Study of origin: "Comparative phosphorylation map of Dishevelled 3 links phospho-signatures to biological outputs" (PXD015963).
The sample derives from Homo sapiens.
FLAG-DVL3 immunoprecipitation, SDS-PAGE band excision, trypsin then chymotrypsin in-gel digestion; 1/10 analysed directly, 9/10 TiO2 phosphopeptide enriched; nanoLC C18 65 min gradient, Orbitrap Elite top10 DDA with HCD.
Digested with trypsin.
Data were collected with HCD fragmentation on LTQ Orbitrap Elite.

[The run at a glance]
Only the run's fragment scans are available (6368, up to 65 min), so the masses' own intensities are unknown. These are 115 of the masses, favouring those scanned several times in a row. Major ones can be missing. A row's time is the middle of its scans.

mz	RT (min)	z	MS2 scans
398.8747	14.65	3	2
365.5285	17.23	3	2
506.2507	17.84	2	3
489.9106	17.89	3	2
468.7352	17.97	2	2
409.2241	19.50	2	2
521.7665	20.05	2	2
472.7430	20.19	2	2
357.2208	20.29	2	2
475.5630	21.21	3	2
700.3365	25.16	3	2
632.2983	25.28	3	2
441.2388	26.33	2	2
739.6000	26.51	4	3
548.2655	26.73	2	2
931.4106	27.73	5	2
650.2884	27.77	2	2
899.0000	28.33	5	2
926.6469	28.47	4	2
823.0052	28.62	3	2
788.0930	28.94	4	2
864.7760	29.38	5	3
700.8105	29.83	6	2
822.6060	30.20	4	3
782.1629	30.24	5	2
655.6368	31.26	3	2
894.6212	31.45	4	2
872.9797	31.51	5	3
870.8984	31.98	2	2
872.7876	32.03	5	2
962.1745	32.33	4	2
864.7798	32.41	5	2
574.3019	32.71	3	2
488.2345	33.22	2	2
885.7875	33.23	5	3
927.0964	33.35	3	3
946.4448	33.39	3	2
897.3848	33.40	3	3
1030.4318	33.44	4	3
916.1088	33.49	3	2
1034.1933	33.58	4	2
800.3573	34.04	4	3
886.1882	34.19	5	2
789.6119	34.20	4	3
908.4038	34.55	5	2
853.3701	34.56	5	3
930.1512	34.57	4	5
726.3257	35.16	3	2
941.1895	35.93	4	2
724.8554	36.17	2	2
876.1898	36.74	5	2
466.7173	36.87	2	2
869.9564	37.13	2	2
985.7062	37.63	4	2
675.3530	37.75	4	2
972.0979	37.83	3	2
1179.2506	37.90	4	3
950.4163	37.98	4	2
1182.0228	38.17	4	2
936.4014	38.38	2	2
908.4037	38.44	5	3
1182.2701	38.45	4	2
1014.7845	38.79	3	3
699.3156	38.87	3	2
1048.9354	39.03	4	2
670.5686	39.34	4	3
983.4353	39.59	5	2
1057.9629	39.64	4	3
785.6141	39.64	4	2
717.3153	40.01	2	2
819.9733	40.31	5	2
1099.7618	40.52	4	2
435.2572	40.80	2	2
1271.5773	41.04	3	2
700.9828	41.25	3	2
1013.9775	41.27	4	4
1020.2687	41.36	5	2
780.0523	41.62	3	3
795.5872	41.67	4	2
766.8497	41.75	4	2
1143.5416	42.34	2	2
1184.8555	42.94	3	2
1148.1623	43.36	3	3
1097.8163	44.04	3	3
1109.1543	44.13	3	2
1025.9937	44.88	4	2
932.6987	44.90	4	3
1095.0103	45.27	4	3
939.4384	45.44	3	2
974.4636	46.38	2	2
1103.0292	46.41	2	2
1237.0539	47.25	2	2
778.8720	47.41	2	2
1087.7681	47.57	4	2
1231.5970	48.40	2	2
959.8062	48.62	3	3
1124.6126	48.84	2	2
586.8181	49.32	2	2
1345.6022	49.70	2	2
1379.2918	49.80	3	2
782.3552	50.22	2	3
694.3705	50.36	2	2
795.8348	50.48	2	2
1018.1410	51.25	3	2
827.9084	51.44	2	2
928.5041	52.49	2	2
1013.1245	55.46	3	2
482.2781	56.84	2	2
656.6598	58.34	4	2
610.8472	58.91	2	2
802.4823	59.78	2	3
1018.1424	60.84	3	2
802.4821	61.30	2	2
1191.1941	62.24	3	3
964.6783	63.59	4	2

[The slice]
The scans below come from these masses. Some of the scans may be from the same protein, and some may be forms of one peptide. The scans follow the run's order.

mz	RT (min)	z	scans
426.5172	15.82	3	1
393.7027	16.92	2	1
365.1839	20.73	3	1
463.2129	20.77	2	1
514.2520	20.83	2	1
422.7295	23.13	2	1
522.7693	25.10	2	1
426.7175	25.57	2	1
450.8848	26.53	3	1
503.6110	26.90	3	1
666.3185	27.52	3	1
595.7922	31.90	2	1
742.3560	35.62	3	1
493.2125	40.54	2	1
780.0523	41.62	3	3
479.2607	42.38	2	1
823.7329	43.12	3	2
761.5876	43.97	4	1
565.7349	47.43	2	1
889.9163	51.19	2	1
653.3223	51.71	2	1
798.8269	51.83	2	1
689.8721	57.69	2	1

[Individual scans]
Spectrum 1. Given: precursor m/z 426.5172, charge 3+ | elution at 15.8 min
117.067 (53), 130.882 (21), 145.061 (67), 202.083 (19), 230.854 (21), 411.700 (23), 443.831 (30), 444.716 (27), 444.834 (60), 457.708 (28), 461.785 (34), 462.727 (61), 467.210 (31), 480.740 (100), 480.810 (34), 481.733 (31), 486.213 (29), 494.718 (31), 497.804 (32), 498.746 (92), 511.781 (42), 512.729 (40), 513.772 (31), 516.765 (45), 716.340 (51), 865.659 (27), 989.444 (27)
Top hit: SGGSGSESDHTTR
Estimated probability: 90%
Source protein: Segment polarity protein dishevelled homolog DVL-3 (DVL3, Q92997)
Assignments:
117.067: a2
145.061: b2
202.083: b3
457.708: y8-H2O++
486.213: y9-H2O++
716.340: y6
989.444: y9

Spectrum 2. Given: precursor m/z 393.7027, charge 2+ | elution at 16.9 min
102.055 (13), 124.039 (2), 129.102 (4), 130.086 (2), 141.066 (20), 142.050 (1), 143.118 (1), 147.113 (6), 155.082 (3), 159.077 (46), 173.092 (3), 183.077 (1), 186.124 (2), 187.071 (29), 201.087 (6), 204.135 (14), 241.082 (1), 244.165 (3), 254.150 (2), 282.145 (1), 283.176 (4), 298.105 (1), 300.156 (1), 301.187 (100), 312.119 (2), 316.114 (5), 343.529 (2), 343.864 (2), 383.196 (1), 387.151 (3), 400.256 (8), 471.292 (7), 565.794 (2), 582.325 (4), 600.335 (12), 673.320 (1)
Top hit: EADGIPGK
Estimated probability: 99%
Source protein: Insulin receptor-related protein (INSRR, P14616)
Assignments:
102.055: a1
129.102: y1-H2O
130.086: y1-NH3
147.113: y1
155.082: internal PG
159.077: internal AD-CO
173.092: a2
183.077: b2-H2O
186.124: y2-H2O
187.071: internal AD
201.087: b2
204.135: y2
283.176: y3-H2O
298.105: b3-H2O
301.187: y3
316.114: b3
383.196: internal DGIP
471.292: y5

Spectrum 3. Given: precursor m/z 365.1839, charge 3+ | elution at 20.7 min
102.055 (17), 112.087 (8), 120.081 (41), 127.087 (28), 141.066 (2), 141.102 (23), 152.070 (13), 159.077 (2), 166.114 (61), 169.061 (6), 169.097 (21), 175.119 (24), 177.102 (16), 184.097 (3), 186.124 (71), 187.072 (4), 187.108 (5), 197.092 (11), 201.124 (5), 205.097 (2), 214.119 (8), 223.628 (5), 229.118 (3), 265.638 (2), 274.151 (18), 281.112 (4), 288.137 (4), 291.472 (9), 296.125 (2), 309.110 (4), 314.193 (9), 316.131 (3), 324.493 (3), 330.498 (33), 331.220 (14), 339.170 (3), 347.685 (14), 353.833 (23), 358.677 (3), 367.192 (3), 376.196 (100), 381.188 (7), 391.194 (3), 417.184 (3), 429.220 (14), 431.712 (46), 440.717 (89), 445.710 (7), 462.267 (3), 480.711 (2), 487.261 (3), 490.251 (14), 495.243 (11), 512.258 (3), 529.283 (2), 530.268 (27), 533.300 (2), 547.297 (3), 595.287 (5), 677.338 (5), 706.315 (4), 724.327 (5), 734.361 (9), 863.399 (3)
Top hit: NVEGFTDRR
Estimated probability: 99%
Source protein: Segment polarity protein dishevelled homolog DVL-3 (DVL3, Q92997)
Assignments:
102.055: Imm-E
112.087: Imm-R-NH3
120.081: Imm-F
159.077: internal EG-CO
166.114: y2++
169.061: internal EG-H2O
175.119: y1
177.102: internal GF-CO
186.124: a2
187.072: internal EG
197.092: b2-NH3
201.124: internal VE-CO
205.097: internal GF
214.119: b2
223.628: y3++
229.118: internal VE
265.638: y4-NH3++
274.151: y4++
314.193: y2-NH3
331.220: y2
339.170: y5-NH3++
347.685: y5++
367.192: y6-H2O++
376.196: y6++
429.220: y3-NH3
431.712: y7-H2O++
440.717: y7++
490.251: y8++
529.283: y4-H2O
530.268: y4-NH3
547.297: y4
677.338: y5-NH3
734.361: y6-NH3
863.399: y7-NH3

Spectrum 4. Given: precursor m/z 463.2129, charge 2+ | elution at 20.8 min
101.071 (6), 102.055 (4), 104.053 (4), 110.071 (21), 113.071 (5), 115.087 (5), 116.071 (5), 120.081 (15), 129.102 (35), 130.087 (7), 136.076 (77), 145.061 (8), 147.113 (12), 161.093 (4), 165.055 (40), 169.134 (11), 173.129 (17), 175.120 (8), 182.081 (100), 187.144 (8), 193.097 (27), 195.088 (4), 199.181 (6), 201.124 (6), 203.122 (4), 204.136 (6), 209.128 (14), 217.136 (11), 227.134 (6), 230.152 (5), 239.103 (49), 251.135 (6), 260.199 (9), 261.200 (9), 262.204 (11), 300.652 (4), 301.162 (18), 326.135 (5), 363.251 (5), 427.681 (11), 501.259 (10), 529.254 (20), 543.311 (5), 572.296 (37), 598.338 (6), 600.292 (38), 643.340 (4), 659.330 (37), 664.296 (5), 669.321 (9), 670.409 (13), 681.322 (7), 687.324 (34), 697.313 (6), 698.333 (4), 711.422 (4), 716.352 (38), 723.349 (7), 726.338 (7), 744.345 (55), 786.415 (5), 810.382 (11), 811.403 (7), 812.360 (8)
Top hit: SGRPMASGY
Estimated probability: 99%
Source protein: A-kinase anchor protein 8-like (AKAP8L, Q9ULX6)
Assignments:
104.053: Imm-M
136.076: Imm-Y
145.061: b2
182.081: y1
239.103: y2
300.652: b6++
301.162: b3
326.135: y3
501.259: a5
529.254: b5
572.296: a6
600.292: b6
659.330: a7
687.324: b7
716.352: a8
726.338: b8-H2O
744.345: b8

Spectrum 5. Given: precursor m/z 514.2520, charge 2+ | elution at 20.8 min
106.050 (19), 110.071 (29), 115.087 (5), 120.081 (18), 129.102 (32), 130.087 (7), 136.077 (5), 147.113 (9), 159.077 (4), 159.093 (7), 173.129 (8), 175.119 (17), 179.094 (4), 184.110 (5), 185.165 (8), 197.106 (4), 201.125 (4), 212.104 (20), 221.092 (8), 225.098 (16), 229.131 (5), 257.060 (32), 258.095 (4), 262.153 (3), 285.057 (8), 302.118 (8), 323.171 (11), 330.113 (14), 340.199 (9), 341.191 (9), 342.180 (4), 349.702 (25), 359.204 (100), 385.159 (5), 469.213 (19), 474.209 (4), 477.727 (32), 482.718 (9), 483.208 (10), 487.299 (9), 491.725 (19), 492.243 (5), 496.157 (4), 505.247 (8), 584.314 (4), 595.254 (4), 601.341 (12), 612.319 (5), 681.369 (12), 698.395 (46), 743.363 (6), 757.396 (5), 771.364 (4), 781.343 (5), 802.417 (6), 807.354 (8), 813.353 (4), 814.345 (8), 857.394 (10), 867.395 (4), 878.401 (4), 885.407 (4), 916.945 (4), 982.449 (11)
Top hit: C[+125.0477]TPNKPSR
Estimated probability: 90%
Source protein: Sarcoplasmic/endoplasmic reticulum calcium ATPase 2 (ATP2A2, P16615)
Assignments:
175.119: y1
262.153: y2
302.118: a2
330.113: b2
340.199: internal PNK
341.191: y3-H2O
342.180: y3-NH3
349.702: y6++
359.204: y3
487.299: y4
505.247: parent-H2O++
584.314: y5-NH3
601.341: y5
681.369: y6-NH3
698.395: y6

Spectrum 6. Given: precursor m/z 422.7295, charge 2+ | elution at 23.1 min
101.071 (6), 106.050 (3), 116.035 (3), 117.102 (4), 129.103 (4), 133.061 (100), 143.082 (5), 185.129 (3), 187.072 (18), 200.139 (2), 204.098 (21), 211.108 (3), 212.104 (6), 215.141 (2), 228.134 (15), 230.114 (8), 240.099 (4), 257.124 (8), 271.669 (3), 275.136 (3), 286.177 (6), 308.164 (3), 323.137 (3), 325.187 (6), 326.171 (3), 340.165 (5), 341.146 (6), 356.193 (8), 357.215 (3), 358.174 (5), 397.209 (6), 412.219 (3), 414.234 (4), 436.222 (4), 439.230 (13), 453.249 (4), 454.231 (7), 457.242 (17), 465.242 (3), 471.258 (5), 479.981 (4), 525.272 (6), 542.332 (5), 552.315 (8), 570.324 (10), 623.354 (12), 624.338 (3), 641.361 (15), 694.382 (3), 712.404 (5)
Top hit: VQQTLAAN
Estimated probability: 99%
Source protein: Chymotrypsinogen A (P00766, Bos taurus), a common contaminant
Assignments:
101.071: Imm-Q
116.035: y1-NH3
133.061: y1
143.082: internal AA
185.129: internal LA
187.072: y2-NH3
200.139: a2
204.098: y2
211.108: b2-NH3
212.104: internal QT-H2O
215.141: internal TL
228.134: b2
230.114: internal QT
257.124: y3-H2O
275.136: y3
286.177: internal TLA
340.165: internal QQT-H2O
356.193: b3
357.215: internal TLAA
358.174: internal QQT
414.234: internal QTLA
439.230: b4-H2O
457.242: b4
471.258: y5-H2O
542.332: a5
552.315: b5-H2O
570.324: b5
623.354: b6-H2O
624.338: b6-NH3
641.361: b6
712.404: b7

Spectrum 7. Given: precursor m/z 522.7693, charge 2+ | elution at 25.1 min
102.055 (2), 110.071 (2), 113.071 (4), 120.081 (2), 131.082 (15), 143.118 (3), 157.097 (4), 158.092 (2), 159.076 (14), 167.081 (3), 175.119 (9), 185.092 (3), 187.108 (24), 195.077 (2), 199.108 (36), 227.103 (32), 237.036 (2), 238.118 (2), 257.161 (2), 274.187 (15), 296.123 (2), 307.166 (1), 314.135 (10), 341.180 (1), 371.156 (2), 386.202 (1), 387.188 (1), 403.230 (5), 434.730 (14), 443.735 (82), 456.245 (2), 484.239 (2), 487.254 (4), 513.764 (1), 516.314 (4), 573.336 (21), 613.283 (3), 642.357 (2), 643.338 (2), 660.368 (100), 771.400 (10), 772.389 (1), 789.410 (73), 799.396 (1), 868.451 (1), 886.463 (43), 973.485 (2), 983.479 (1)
Top hit: ASPESGLEVR
Estimated probability: 99%
Source protein: Segment polarity protein dishevelled homolog DVL-3 (DVL3, Q92997)
Assignments:
102.055: Imm-E
131.082: a2
157.097: internal SP-CO
158.092: y1-NH3
159.076: b2
167.081: internal SP-H2O
175.119: y1
185.092: internal SP
199.108: internal PE-CO
227.103: internal PE
238.118: b3-H2O
257.161: y2-NH3
274.187: y2
296.123: internal SPE-H2O
314.135: internal SPE
371.156: internal PESG
386.202: y3-NH3
387.188: internal ESGL
403.230: y3
434.730: y8-H2O++
443.735: y8++
484.239: internal PESGL
487.254: y9++
513.764: parent-H2O++
516.314: y4
573.336: y5
613.283: internal PESGLE
642.357: y6-H2O
643.338: y6-NH3
660.368: y6
771.400: y7-H2O
772.389: y7-NH3
789.410: y7
868.451: y8-H2O
886.463: y8

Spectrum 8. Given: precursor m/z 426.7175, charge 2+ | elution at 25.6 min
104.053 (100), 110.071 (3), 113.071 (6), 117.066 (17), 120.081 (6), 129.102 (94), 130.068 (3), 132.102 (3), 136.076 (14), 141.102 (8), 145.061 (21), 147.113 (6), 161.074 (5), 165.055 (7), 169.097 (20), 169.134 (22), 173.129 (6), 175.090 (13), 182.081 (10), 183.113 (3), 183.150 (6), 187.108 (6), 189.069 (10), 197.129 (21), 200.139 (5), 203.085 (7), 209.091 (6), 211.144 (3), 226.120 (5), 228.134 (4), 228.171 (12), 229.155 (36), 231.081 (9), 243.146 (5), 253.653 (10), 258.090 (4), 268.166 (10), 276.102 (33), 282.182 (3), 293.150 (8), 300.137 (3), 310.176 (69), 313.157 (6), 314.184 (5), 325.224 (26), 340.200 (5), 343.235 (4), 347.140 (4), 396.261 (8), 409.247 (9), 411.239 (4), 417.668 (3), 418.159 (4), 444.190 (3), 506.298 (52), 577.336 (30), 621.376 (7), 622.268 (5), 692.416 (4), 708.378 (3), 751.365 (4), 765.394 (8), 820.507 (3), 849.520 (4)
Top hit: SGMAPVKY
Estimated probability: 99%
Source protein: DnaJ homolog subfamily C member 10 (DNAJC10, Q8IXB1)
Assignments:
104.053: Imm-M
117.066: a2
136.076: Imm-Y
141.102: internal AP-CO
145.061: b2
161.074: internal GM-CO
169.097: internal AP
169.134: internal PV-CO
175.090: internal MA-CO
182.081: y1
189.069: internal GM
197.129: internal PV
203.085: internal MA
228.171: internal VK
253.653: y4++
258.090: b3-H2O
268.166: internal APV
276.102: b3
293.150: y2-NH3
300.137: internal MAP
310.176: y2
325.224: internal PVK
347.140: b4
396.261: internal APVK
409.247: y3
444.190: b5
506.298: y4
577.336: y5
708.378: y6
765.394: y7

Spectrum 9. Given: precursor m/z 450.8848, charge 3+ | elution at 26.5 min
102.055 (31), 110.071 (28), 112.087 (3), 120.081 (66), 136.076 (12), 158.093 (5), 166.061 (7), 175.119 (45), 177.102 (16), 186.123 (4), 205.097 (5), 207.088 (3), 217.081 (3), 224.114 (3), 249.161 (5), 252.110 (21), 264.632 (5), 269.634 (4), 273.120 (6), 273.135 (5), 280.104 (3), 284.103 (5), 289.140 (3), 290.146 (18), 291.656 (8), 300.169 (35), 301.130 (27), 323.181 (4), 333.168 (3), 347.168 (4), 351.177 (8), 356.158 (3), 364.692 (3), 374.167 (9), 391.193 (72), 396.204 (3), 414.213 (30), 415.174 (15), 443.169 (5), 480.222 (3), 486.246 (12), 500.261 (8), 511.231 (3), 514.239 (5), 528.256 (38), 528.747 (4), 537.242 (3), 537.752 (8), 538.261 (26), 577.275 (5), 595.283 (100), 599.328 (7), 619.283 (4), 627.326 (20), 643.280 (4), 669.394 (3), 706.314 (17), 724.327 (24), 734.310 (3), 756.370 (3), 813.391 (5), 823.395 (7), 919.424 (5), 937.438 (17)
Top hit: LYHNVEGFTDR
Estimated probability: 99%
Source protein: Segment polarity protein dishevelled homolog DVL-3 (DVL3, Q92997)
Assignments:
102.055: Imm-E
110.071: Imm-H
112.087: Imm-R-NH3
120.081: Imm-F
136.076: Imm-Y
158.093: y1-NH3
175.119: y1
177.102: internal GF-CO
205.097: internal GF
217.081: internal TD
224.114: internal HN-CO
249.161: a2
252.110: internal HN
264.632: b4++
269.634: y4++
273.120: y2-NH3
273.135: internal YH-CO
289.140: y5-H2O++
290.146: y2
301.130: internal YH
351.177: internal HNV
374.167: y3-NH3
391.193: y3
396.204: b3-H2O
414.213: b3
415.174: internal YHN
480.222: internal HNVE
500.261: a4
511.231: b4-NH3
514.239: internal YHNV
528.256: b4
528.747: y9-H2O++
537.752: y9++
538.261: y4
577.275: y5-H2O
595.283: y5
599.328: a5
619.283: y10++
627.326: b5
706.314: y6-H2O
724.327: y6
756.370: b6
813.391: b7
823.395: y7
919.424: y8-H2O
937.438: y8

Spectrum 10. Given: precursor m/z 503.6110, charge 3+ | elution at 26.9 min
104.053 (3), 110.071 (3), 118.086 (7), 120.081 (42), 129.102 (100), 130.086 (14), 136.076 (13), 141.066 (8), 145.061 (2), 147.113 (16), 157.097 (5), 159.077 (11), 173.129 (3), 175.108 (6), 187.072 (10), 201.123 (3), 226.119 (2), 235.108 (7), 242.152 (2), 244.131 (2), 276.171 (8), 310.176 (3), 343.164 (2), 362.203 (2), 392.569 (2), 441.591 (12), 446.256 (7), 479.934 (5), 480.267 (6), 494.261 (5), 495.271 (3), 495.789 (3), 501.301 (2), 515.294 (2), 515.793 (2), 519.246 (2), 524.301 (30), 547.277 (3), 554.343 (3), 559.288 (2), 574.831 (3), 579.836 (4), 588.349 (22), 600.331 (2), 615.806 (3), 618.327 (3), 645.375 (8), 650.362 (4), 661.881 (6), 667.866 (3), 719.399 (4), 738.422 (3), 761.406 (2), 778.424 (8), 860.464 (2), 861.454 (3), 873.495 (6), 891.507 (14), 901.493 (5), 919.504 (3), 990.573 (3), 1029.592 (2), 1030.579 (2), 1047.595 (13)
Top hit: ADFKGVLQRPSYK
Estimated probability: 99%
Source protein: Segment polarity protein dishevelled homolog DVL-3 (DVL3, Q92997)
Assignments:
120.081: Imm-F
129.102: y1-H2O
130.086: y1-NH3
136.076: Imm-Y
147.113: y1
157.097: internal GV
159.077: a2
187.072: b2
242.152: internal LQ
276.171: internal FK
310.176: y2
392.569: y10+++
441.591: y11+++
446.256: y7++
479.934: y12+++
480.267: y12+++ isotope
494.261: y4
495.789: y8++
515.294: y9-H2O++
515.793: y9-NH3++
524.301: y9++
579.836: y10-NH3++
588.349: y10++
600.331: b11++
618.327: b6
650.362: y5
661.881: y11++
719.399: y12++
778.424: y6
873.495: y7-H2O
891.507: y7
990.573: y8
1029.592: y9-H2O
1030.579: y9-NH3
1047.595: y9

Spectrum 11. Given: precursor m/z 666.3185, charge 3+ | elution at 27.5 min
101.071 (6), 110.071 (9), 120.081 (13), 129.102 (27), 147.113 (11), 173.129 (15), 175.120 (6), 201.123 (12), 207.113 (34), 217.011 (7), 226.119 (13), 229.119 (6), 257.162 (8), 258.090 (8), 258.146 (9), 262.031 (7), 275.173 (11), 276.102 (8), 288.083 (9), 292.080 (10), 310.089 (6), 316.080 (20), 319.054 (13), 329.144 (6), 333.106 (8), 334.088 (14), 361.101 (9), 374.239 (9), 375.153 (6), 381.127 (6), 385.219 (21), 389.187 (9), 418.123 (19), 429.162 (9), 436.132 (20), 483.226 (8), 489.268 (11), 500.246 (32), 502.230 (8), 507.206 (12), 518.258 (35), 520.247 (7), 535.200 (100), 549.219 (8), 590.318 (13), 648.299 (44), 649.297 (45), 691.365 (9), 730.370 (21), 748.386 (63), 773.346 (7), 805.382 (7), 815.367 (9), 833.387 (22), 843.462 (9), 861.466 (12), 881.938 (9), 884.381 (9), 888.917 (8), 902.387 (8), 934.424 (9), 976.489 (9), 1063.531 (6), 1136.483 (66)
Top hit: SFEREPSTSDLGTTDVQK
Estimated probability: 99%
Source protein: Receptor-interacting serine/threonine-protein kinase 4 (RIPK4, P57078)
Assignments:
101.071: Imm-Q
120.081: Imm-F
129.102: y1-H2O
147.113: y1
201.123: internal DL-CO
207.113: a2
229.119: internal DL
257.162: y2-H2O
258.146: y2-NH3
275.173: y2
374.239: y3
375.153: internal GTTD
489.268: y4
502.230: b9-H2O++
520.247: b4
590.318: y5
649.297: b5
691.365: y6
730.370: y7-H2O
748.386: y7
805.382: a7
815.367: b7-H2O
833.387: b7
843.462: y8-H2O
861.466: y8
881.938: y16++
934.424: b8
976.489: y9
1063.531: y10
1136.483: b10

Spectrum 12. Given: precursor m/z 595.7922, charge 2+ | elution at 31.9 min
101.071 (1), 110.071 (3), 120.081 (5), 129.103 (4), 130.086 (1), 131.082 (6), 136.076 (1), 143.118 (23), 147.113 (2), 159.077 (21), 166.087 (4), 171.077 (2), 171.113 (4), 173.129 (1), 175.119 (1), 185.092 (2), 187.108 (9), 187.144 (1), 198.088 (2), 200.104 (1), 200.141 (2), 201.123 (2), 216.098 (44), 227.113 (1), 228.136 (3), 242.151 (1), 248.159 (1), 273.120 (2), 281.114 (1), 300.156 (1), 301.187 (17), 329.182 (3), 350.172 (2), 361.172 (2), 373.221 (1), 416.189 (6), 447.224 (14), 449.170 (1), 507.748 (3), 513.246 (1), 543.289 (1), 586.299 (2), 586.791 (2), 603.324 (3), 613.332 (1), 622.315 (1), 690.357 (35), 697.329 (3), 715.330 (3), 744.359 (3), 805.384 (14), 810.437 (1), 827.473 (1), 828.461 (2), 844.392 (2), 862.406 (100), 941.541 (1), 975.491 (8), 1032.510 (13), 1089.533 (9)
Top hit: TGGIGDSRPPSF
Estimated probability: 99%
Source protein: Segment polarity protein dishevelled homolog DVL-3 (DVL3, Q92997) (or a close relative)
Assignments:
120.081: Imm-F
131.082: a2
143.118: internal GI-CO
159.077: b2
166.087: y1
171.113: internal GI
185.092: internal PS
198.088: b3-H2O
216.098: b3
228.136: internal GGI
301.187: a4
329.182: b4
350.172: y3
416.189: internal GDSR
447.224: y4
586.299: y5-NH3
586.791: parent-H2O++
603.324: y5
690.357: y6
744.359: b8
805.384: y7
844.392: y8-H2O
862.406: y8
975.491: y9
1032.510: y10
1089.533: y11

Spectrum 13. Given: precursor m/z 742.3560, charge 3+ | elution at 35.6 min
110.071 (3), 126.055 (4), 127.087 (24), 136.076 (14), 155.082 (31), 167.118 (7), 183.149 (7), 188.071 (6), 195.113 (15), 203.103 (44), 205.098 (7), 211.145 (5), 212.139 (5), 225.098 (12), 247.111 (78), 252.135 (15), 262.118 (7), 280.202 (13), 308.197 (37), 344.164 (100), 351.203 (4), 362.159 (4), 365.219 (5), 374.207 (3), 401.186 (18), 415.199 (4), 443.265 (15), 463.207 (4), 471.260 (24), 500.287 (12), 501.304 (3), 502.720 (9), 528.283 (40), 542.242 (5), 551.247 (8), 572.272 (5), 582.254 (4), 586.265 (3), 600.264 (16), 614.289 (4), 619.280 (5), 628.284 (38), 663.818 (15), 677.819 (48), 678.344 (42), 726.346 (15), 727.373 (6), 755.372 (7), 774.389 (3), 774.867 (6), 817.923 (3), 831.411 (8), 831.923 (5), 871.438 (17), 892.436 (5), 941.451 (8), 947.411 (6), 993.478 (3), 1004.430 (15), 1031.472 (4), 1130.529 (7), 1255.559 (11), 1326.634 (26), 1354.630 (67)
Top hit: SHHTHPSYGPPGVPPLYGPPM
Estimated probability: 99%
Source protein: Segment polarity protein dishevelled homolog DVL-3 (DVL3, Q92997)
Assignments:
110.071: Imm-H
127.087: internal GP-CO
136.076: Imm-Y
155.082: internal GP
167.118: internal PP-CO
183.149: internal PL-CO
195.113: internal PP
211.145: internal PL
225.098: b2
247.111: y2
252.135: internal GPP
308.197: internal PPL
344.164: y3
351.203: internal PPGV
362.159: b3
374.207: internal PLY
401.186: y4
415.199: internal YGPP
463.207: b4
471.260: internal PPLY
502.720: b9++
528.283: internal PPLYG
542.242: b10-H2O++
551.247: b10++
572.272: a5
582.254: b5-H2O
600.264: b5
619.280: b12-H2O++
628.284: b12++
677.819: b13++
726.346: b14++
774.389: y7
774.867: b15++
831.411: b16++
871.438: y8
941.451: b18++
947.411: b8
1004.430: b9
1255.559: b12
1326.634: a13
1354.630: b13

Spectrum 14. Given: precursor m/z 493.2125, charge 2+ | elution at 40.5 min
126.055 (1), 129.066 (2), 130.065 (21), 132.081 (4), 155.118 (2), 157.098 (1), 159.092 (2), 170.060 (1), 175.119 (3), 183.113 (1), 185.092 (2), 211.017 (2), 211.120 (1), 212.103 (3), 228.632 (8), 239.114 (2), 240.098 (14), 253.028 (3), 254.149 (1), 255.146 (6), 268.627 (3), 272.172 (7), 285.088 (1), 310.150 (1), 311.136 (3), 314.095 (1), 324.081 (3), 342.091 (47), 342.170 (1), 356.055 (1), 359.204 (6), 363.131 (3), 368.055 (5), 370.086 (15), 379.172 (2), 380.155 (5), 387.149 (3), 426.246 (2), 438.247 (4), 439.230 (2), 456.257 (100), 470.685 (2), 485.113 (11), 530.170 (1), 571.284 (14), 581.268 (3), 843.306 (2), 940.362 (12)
Top hit: C[+125.0477]WDPSPR
Estimated probability: 90%
Source protein: Segment polarity protein dishevelled homolog DVL-3 (DVL3, Q92997)
Assignments:
157.098: internal PS-CO
159.092: Imm-W
175.119: y1
185.092: internal PS
228.632: y4++
255.146: y2-NH3
272.172: y2
359.204: y3
387.149: a2
438.247: y4-H2O
439.230: y4-NH3
456.257: y4
530.170: b3
571.284: y5

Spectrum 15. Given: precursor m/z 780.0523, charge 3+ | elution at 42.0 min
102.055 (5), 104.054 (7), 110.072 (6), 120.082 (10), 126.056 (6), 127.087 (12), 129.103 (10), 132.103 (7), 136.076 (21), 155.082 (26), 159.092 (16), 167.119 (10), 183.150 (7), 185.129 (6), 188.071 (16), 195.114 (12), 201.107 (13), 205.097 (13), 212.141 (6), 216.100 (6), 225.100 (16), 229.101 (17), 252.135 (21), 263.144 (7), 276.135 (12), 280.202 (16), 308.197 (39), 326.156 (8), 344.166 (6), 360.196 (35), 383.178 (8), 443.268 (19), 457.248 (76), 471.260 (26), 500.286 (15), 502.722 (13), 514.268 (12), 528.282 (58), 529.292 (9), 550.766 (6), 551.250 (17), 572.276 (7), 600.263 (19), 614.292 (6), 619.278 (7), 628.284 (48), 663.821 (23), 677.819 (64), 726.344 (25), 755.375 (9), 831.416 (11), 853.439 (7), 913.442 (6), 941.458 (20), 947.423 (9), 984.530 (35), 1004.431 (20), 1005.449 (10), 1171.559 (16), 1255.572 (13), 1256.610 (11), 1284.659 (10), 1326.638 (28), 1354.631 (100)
Compared with scan 13, the neutral mass is about 113.09 Da heavier. Recurring here: that scan's b10++, b12, b12++, b13, b13++, b14++, b16++ and b18++. Moved by the same mass: scan 13's y2 to 360.196 (y3 here), y3 to 457.248 (y4 here), y4 to 514.268 (y5 here), y8 to 984.530 (y9 here).
Top hit: SHHTHPSYGPPGVPPLYGPPML
Estimated probability: 99%
Source protein: Segment polarity protein dishevelled homolog DVL-3 (DVL3, Q92997)
Assignments:
104.054: Imm-M
110.072: Imm-H
127.087: internal GP-CO
132.103: y1
136.076: Imm-Y
155.082: internal GP
167.119: internal PP-CO
195.114: internal PP
201.107: internal PM-CO
225.100: b2
229.101: internal PM
252.135: internal GPP
263.144: y2
308.197: internal PPL
326.156: internal PPM
360.196: y3
383.178: internal GPPM
457.248: y4
471.260: internal PPLY
502.722: b9++
514.268: y5
528.282: internal PPLYG
551.250: b10++
600.263: b5
619.278: b12-H2O++
628.284: b12++
677.819: b13++
726.344: b14++
831.416: b16++
941.458: b18++
947.423: b8
984.530: y9
1004.431: b9
1255.572: b12
1326.638: a13
1354.631: b13

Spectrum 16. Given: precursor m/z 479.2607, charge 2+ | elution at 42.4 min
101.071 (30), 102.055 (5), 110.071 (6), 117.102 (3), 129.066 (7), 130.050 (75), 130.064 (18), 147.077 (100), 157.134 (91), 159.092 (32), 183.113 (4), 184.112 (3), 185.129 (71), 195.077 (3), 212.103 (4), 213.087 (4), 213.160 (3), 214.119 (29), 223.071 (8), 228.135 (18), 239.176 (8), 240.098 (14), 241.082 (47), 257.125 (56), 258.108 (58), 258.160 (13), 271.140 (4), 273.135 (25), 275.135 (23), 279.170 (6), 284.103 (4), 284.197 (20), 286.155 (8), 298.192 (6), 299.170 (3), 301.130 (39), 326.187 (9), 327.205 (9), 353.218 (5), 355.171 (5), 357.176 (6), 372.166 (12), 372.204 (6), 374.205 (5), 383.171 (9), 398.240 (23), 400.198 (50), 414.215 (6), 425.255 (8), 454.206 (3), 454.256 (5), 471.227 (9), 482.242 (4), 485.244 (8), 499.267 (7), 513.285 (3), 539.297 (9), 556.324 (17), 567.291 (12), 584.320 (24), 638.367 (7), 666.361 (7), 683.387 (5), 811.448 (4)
Top hit: WNVLGLQGA
Estimated probability: 98%
Source protein: Double-stranded RNA-specific adenosine deaminase (ADAR, P55265) (or a close relative)
Assignments:
101.071: Imm-Q
129.066: y2-H2O
147.077: y2
159.092: Imm-W
257.125: y3-H2O
258.108: y3-NH3
273.135: a2
275.135: y3
284.103: b2-NH3
284.197: internal LGL
299.170: internal GLQ
301.130: b2
327.205: internal NVL
372.204: a3
383.171: b3-NH3
400.198: b3
513.285: b4
666.361: b6-NH3
683.387: b6
811.448: b7

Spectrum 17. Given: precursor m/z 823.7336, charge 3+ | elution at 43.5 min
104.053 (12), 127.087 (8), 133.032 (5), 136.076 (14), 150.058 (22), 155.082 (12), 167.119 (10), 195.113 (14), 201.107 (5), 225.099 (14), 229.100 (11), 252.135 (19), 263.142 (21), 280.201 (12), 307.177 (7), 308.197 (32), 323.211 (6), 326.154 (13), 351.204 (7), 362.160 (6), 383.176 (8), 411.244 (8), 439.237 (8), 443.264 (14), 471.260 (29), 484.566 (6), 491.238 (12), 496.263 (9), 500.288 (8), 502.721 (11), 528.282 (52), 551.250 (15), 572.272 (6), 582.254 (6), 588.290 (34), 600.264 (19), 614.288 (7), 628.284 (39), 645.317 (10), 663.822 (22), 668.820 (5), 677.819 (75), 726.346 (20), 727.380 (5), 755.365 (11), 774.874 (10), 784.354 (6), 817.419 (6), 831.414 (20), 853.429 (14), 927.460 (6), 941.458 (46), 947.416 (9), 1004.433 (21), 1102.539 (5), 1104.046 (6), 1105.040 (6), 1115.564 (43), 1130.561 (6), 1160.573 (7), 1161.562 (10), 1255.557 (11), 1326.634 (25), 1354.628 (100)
Relative to scan 15, this peptide measures about 131.04 Da heavier. Recurring here: that scan's b10++, b12, b12++, b13, b13++, b14++, b16++ and b18++. Shifted by that mass: scan 15's y1 to 263.142 (y2 here), y3 to 491.238 (y4 here), y4 to 588.290 (y5 here), y5 to 645.317 (y6 here), y9 to 1115.564 (y10 here).
Top hit: SHHTHPSYGPPGVPPLYGPPMLM
Estimated probability: 99%
Source protein: Segment polarity protein dishevelled homolog DVL-3 (DVL3, Q92997)
Assignments:
104.053: Imm-M
127.087: internal GP-CO
136.076: Imm-Y
150.058: y1
155.082: internal GP
167.119: internal PP-CO
195.113: internal PP
201.107: internal PM-CO
225.099: b2
229.100: internal PM
252.135: internal GPP
263.142: y2
308.197: internal PPL
326.154: internal PPM
351.204: internal PPGV
362.160: b3
383.176: internal GPPM
439.237: internal PPML
471.260: internal PPLY
491.238: y4
502.721: b9++
528.282: internal PPLYG
551.250: b10++
572.272: a5
582.254: b5-H2O
588.290: y5
600.264: b5
628.284: b12++
645.317: y6
668.820: b13-H2O++
677.819: b13++
726.346: b14++
774.874: b15++
784.354: b7
831.414: b16++
941.458: b18++
947.416: b8
1004.433: b9
1104.046: b21++
1115.564: y10
1160.573: b22++
1255.557: b12
1326.634: a13
1354.628: b13

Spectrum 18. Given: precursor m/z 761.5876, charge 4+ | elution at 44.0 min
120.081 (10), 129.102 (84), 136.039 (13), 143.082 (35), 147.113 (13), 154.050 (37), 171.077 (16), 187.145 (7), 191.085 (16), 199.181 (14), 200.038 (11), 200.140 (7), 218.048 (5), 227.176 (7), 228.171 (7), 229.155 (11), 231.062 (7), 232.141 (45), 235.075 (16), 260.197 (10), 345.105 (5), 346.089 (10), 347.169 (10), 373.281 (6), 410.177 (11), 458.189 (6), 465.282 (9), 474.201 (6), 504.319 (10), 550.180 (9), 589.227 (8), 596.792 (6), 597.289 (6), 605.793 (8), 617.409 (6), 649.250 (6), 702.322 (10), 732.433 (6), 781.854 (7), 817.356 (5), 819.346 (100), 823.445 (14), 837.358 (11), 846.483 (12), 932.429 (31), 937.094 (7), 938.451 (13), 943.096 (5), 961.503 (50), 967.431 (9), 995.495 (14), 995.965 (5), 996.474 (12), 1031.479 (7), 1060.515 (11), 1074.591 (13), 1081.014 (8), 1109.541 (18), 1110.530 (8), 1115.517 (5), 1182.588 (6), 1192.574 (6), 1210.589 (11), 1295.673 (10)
Top hit: SM[+15.9949]DDDFGVVKEEISDDNAKLPC[+125.0477]FN[+0.9840]GR
Estimated probability: 90%
Source protein: Segment polarity protein dishevelled homolog DVL-3 (DVL3, Q92997)
Assignments:
120.081: Imm-F
171.077: b2-CH4SO
232.141: y2
235.075: b2
345.105: internal DDN
346.089: internal DDD
347.169: y3
410.177: y6++
781.854: y13++
819.346: y6
932.429: y7
937.094: y24+++
967.431: y16++
1031.479: y17++
1060.515: y8
1081.014: y18++

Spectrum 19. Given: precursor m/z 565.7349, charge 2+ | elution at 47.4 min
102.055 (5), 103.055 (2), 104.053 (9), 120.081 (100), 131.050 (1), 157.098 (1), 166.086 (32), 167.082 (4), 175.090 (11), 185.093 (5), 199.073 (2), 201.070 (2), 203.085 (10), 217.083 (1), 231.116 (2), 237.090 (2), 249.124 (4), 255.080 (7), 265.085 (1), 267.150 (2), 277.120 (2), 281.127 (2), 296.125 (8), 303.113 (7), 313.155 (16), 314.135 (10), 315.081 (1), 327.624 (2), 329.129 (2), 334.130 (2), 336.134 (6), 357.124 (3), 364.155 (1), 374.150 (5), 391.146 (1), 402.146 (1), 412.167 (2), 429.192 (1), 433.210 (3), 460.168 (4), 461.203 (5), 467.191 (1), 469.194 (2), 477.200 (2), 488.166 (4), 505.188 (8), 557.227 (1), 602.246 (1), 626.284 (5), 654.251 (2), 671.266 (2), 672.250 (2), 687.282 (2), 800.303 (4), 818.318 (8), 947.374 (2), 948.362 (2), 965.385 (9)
Top hit: MAMGNPSEFF
Estimated probability: 99%
Source protein: Segment polarity protein dishevelled homolog DVL-3 (DVL3, Q92997) (or a close relative)
Assignments:
102.055: Imm-E
104.053: Imm-M
120.081: Imm-F
157.098: internal PS-CO
166.086: y1
167.082: internal PS-H2O
175.090: a2
185.093: internal PS
199.073: internal SE-H2O
203.085: b2
217.083: internal SE
249.124: internal EF-CO
277.120: internal EF
296.125: internal PSE-H2O
303.113: internal MGN
313.155: y2
314.135: internal PSE
334.130: b3
374.150: internal AMGN
391.146: b4
461.203: internal PSEF
488.166: b5-NH3
505.188: b5
557.227: parent-NH3++
602.246: b6
626.284: y5
671.266: b7-H2O
672.250: b7-NH3
800.303: b8-H2O
818.318: b8
947.374: b9-H2O
948.362: b9-NH3
965.385: b9

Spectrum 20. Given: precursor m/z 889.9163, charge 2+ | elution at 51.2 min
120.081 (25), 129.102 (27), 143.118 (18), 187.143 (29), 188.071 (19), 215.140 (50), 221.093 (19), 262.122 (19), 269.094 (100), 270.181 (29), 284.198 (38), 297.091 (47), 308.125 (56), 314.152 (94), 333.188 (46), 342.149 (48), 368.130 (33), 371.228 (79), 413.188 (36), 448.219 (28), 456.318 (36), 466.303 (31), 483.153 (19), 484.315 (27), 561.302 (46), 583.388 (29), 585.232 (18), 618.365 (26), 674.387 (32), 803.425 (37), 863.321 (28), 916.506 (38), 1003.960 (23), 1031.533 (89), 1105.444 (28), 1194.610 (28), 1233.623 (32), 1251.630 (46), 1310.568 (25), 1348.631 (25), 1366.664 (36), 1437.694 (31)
Top hit: C[+125.0477]LADGYDLEILDGTR
Estimated probability: 90%
Source protein: Double-stranded RNA-specific adenosine deaminase (ADAR, P55265)
Assignments:
221.093: internal GY
314.152: a2
333.188: y3
342.149: b2
413.188: b3
448.219: y4
561.302: y5
585.232: b5
674.387: y6
803.425: y7
863.321: b7
916.506: y8
1031.533: y9
1105.444: b9
1194.610: y10
1233.623: y11-H2O
1251.630: y11
1348.631: y12-H2O
1366.664: y12
1437.694: y13

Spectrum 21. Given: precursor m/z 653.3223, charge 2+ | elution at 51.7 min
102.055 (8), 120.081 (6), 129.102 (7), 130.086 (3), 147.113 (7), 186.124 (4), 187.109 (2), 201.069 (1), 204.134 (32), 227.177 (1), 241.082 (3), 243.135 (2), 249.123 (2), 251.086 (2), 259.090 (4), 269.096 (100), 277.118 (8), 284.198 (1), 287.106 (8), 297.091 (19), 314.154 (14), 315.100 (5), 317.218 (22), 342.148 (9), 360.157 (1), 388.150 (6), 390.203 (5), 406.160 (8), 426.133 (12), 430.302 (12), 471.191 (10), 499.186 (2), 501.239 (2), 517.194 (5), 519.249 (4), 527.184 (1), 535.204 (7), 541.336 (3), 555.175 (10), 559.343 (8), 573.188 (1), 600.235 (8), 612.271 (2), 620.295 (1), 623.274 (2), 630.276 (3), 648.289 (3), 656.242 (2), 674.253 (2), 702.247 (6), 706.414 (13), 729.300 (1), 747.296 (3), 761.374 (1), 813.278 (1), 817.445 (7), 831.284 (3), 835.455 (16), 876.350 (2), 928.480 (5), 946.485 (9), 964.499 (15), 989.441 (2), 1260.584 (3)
Top hit: C[+125.0477]LEEFELLGK
Estimated probability: 90%
Source protein: Eukaryotic translation initiation factor 3 subunit C (EIF3C, Q99613) (or a close relative)
Assignments:
102.055: Imm-E
120.081: Imm-F
129.102: y1-H2O
130.086: y1-NH3
147.113: y1
186.124: y2-H2O
187.109: y2-NH3
201.069: a1
204.134: y2
227.177: internal LL
243.135: internal LE
249.123: internal EF-CO
277.118: internal EF
284.198: internal LLG
314.154: a2
317.218: y3
342.148: b2
388.150: internal EEF-H2O
390.203: internal FEL
406.160: internal EEF
430.302: y4
471.191: b3
519.249: internal LEEF
535.204: internal EEFE
541.336: y5-H2O
559.343: y5
600.235: b4
706.414: y6
747.296: b5
817.445: y7-H2O
835.455: y7
876.350: b6
946.485: y8-H2O
964.499: y8

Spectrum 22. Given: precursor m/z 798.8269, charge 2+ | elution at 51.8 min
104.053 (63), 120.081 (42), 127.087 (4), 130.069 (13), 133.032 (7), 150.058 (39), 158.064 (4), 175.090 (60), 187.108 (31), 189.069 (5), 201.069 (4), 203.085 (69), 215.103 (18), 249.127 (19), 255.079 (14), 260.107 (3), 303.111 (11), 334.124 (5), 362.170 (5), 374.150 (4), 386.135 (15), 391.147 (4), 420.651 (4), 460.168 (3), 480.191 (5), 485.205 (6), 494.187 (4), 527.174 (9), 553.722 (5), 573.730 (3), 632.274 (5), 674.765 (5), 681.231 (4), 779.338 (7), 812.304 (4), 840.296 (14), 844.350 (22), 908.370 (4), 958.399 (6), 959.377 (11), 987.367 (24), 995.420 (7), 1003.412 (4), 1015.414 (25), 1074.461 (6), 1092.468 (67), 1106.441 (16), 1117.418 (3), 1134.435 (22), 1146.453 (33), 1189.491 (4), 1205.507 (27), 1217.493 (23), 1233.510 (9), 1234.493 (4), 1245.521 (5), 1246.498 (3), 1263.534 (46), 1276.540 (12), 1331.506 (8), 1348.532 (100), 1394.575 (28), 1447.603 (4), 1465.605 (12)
Relative to scan 19, the neutral mass is about 466.18 Da heavier. Shared peaks include that scan's b2, b3 and b4. Shifted by that mass: scan 19's y5 to 1092.468 (y9 here).
Top hit: MAMGNPSEFFVDVM + a sodium ion in place of a proton (+21.982 Da) (site open)
Estimated probability: 90%
Source protein: Segment polarity protein dishevelled homolog DVL-3 (DVL3, Q92997) (or a close relative)
Assignments:
104.053: Imm-M
120.081: Imm-F
150.058: y1
175.090: a2
187.108: internal VD-CO
189.069: internal MG
203.085: b2
215.103: internal VD
249.127: y2
260.107: internal AMG
303.111: internal MGN
334.124: b3
362.170: internal FVD
374.150: internal AMGN
386.135: internal SE[Cation:Na]F
391.147: b4
812.304: a8
840.296: b8
959.377: a9
987.367: b9
995.420: y8
1074.461: y9-H2O
1092.468: y9
1106.441: a10
1117.418: b10-NH3
1134.435: b10
1189.491: y10-NH3
1205.507: a11
1233.510: b11
1245.521: y11-H2O
1246.498: y11-NH3
1263.534: y11
1331.506: b12-NH3
1348.532: b12
1394.575: y12
1447.603: b13
1465.605: y13

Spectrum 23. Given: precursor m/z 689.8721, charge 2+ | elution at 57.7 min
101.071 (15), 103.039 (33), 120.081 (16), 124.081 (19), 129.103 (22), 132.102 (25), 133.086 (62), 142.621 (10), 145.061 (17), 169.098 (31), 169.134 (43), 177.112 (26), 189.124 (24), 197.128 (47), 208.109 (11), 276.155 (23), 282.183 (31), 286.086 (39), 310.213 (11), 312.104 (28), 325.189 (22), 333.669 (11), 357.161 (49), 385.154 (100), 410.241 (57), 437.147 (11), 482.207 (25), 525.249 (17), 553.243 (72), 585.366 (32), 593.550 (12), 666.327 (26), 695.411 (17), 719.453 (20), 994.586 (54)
Top hit: C[+125.0477]GVPAIQPVLSGL
Estimated probability: 90%
Source protein: Chymotrypsinogen A (P00766, Bos taurus), a common contaminant
Assignments:
101.071: Imm-Q
132.102: y1
145.061: internal SG
169.098: internal PA
169.134: internal VP-CO
189.124: y2
197.128: internal VP
276.155: y3
282.183: internal PAI
286.086: b2
310.213: internal PVL
325.189: internal QPV
357.161: a3
385.154: b3
410.241: internal PAIQ
482.207: b4
525.249: a5
553.243: b5
585.366: y6
666.327: b6
695.411: y7-H2O
994.586: y10

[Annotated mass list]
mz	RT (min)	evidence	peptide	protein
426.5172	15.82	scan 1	SGGSGSESDHTTR	DVL3
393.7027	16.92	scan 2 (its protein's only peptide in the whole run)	EADGIPGK	INSRR (rests on one peptide)
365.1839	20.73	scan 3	NVEGFTDRR	DVL3
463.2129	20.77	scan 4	SGRPMASGY	AKAP8L
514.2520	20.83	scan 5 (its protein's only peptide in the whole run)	C[+125.0477]TPNKPSR	ATP2A2 (rests on one peptide)
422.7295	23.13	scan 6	VQQTLAAN	Chymotrypsinogen A (P00766) of Bos taurus, a contaminant
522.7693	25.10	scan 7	ASPESGLEVR	DVL3
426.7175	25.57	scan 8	SGMAPVKY	DNAJC10
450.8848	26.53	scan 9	LYHNVEGFTDR	DVL3
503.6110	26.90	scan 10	ADFKGVLQRPSYK	DVL3
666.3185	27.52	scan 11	SFEREPSTSDLGTTDVQK	RIPK4
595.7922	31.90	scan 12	TGGIGDSRPPSF	DVL3 (or a close relative)
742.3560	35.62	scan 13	SHHTHPSYGPPGVPPLYGPPM	DVL3
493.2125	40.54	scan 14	C[+125.0477]WDPSPR	DVL3
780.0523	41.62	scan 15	SHHTHPSYGPPGVPPLYGPPML	DVL3
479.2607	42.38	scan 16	WNVLGLQGA	ADAR (or a close relative)
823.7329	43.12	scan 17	SHHTHPSYGPPGVPPLYGPPMLM	DVL3
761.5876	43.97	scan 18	SM[+15.9949]DDDFGVVKEEISDDNAKLPC[+125.0477]FN[+0.9840]GR	DVL3
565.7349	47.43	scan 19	MAMGNPSEFF	DVL3 (or a close relative)
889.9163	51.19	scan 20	C[+125.0477]LADGYDLEILDGTR	ADAR
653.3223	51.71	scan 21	C[+125.0477]LEEFELLGK	EIF3C (or a close relative)
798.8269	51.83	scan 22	MAMGNPSEFFVDVM and a sodium ion in place of a proton (+21.982 Da), position not fixed by the fragments	DVL3 (or a close relative)
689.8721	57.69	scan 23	C[+125.0477]GVPAIQPVLSGL	Chymotrypsinogen A (P00766) of Bos taurus, a contaminant

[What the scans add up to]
- Scans 1, 3, 7, 9, 10, 12, 13, 14, 15, 17, 18, 19 and 22: 13 peptides of Segment polarity protein dishevelled homolog DVL-3 (DVL3, Q92997). These scans cover residues 31-43, 48-73, 106-117, 336-342, 420-429, 451-462, 598-610, 646-668 and 703-716 of its 716 residues. 3 of the peptides could also come from a close relative.
- Scans 6 and 23: 2 peptides of Chymotrypsinogen A (P00766, Bos taurus), a common contaminant. These scans cover residues 1-13 and 238-245 of its 245 residues.
- Scans 16 and 20: 2 peptides of Double-stranded RNA-specific adenosine deaminase (ADAR, P55265). These scans cover residues 1043-1051 and 1129-1143 of its 1226 residues. 1 of the peptides could also come from a close relative.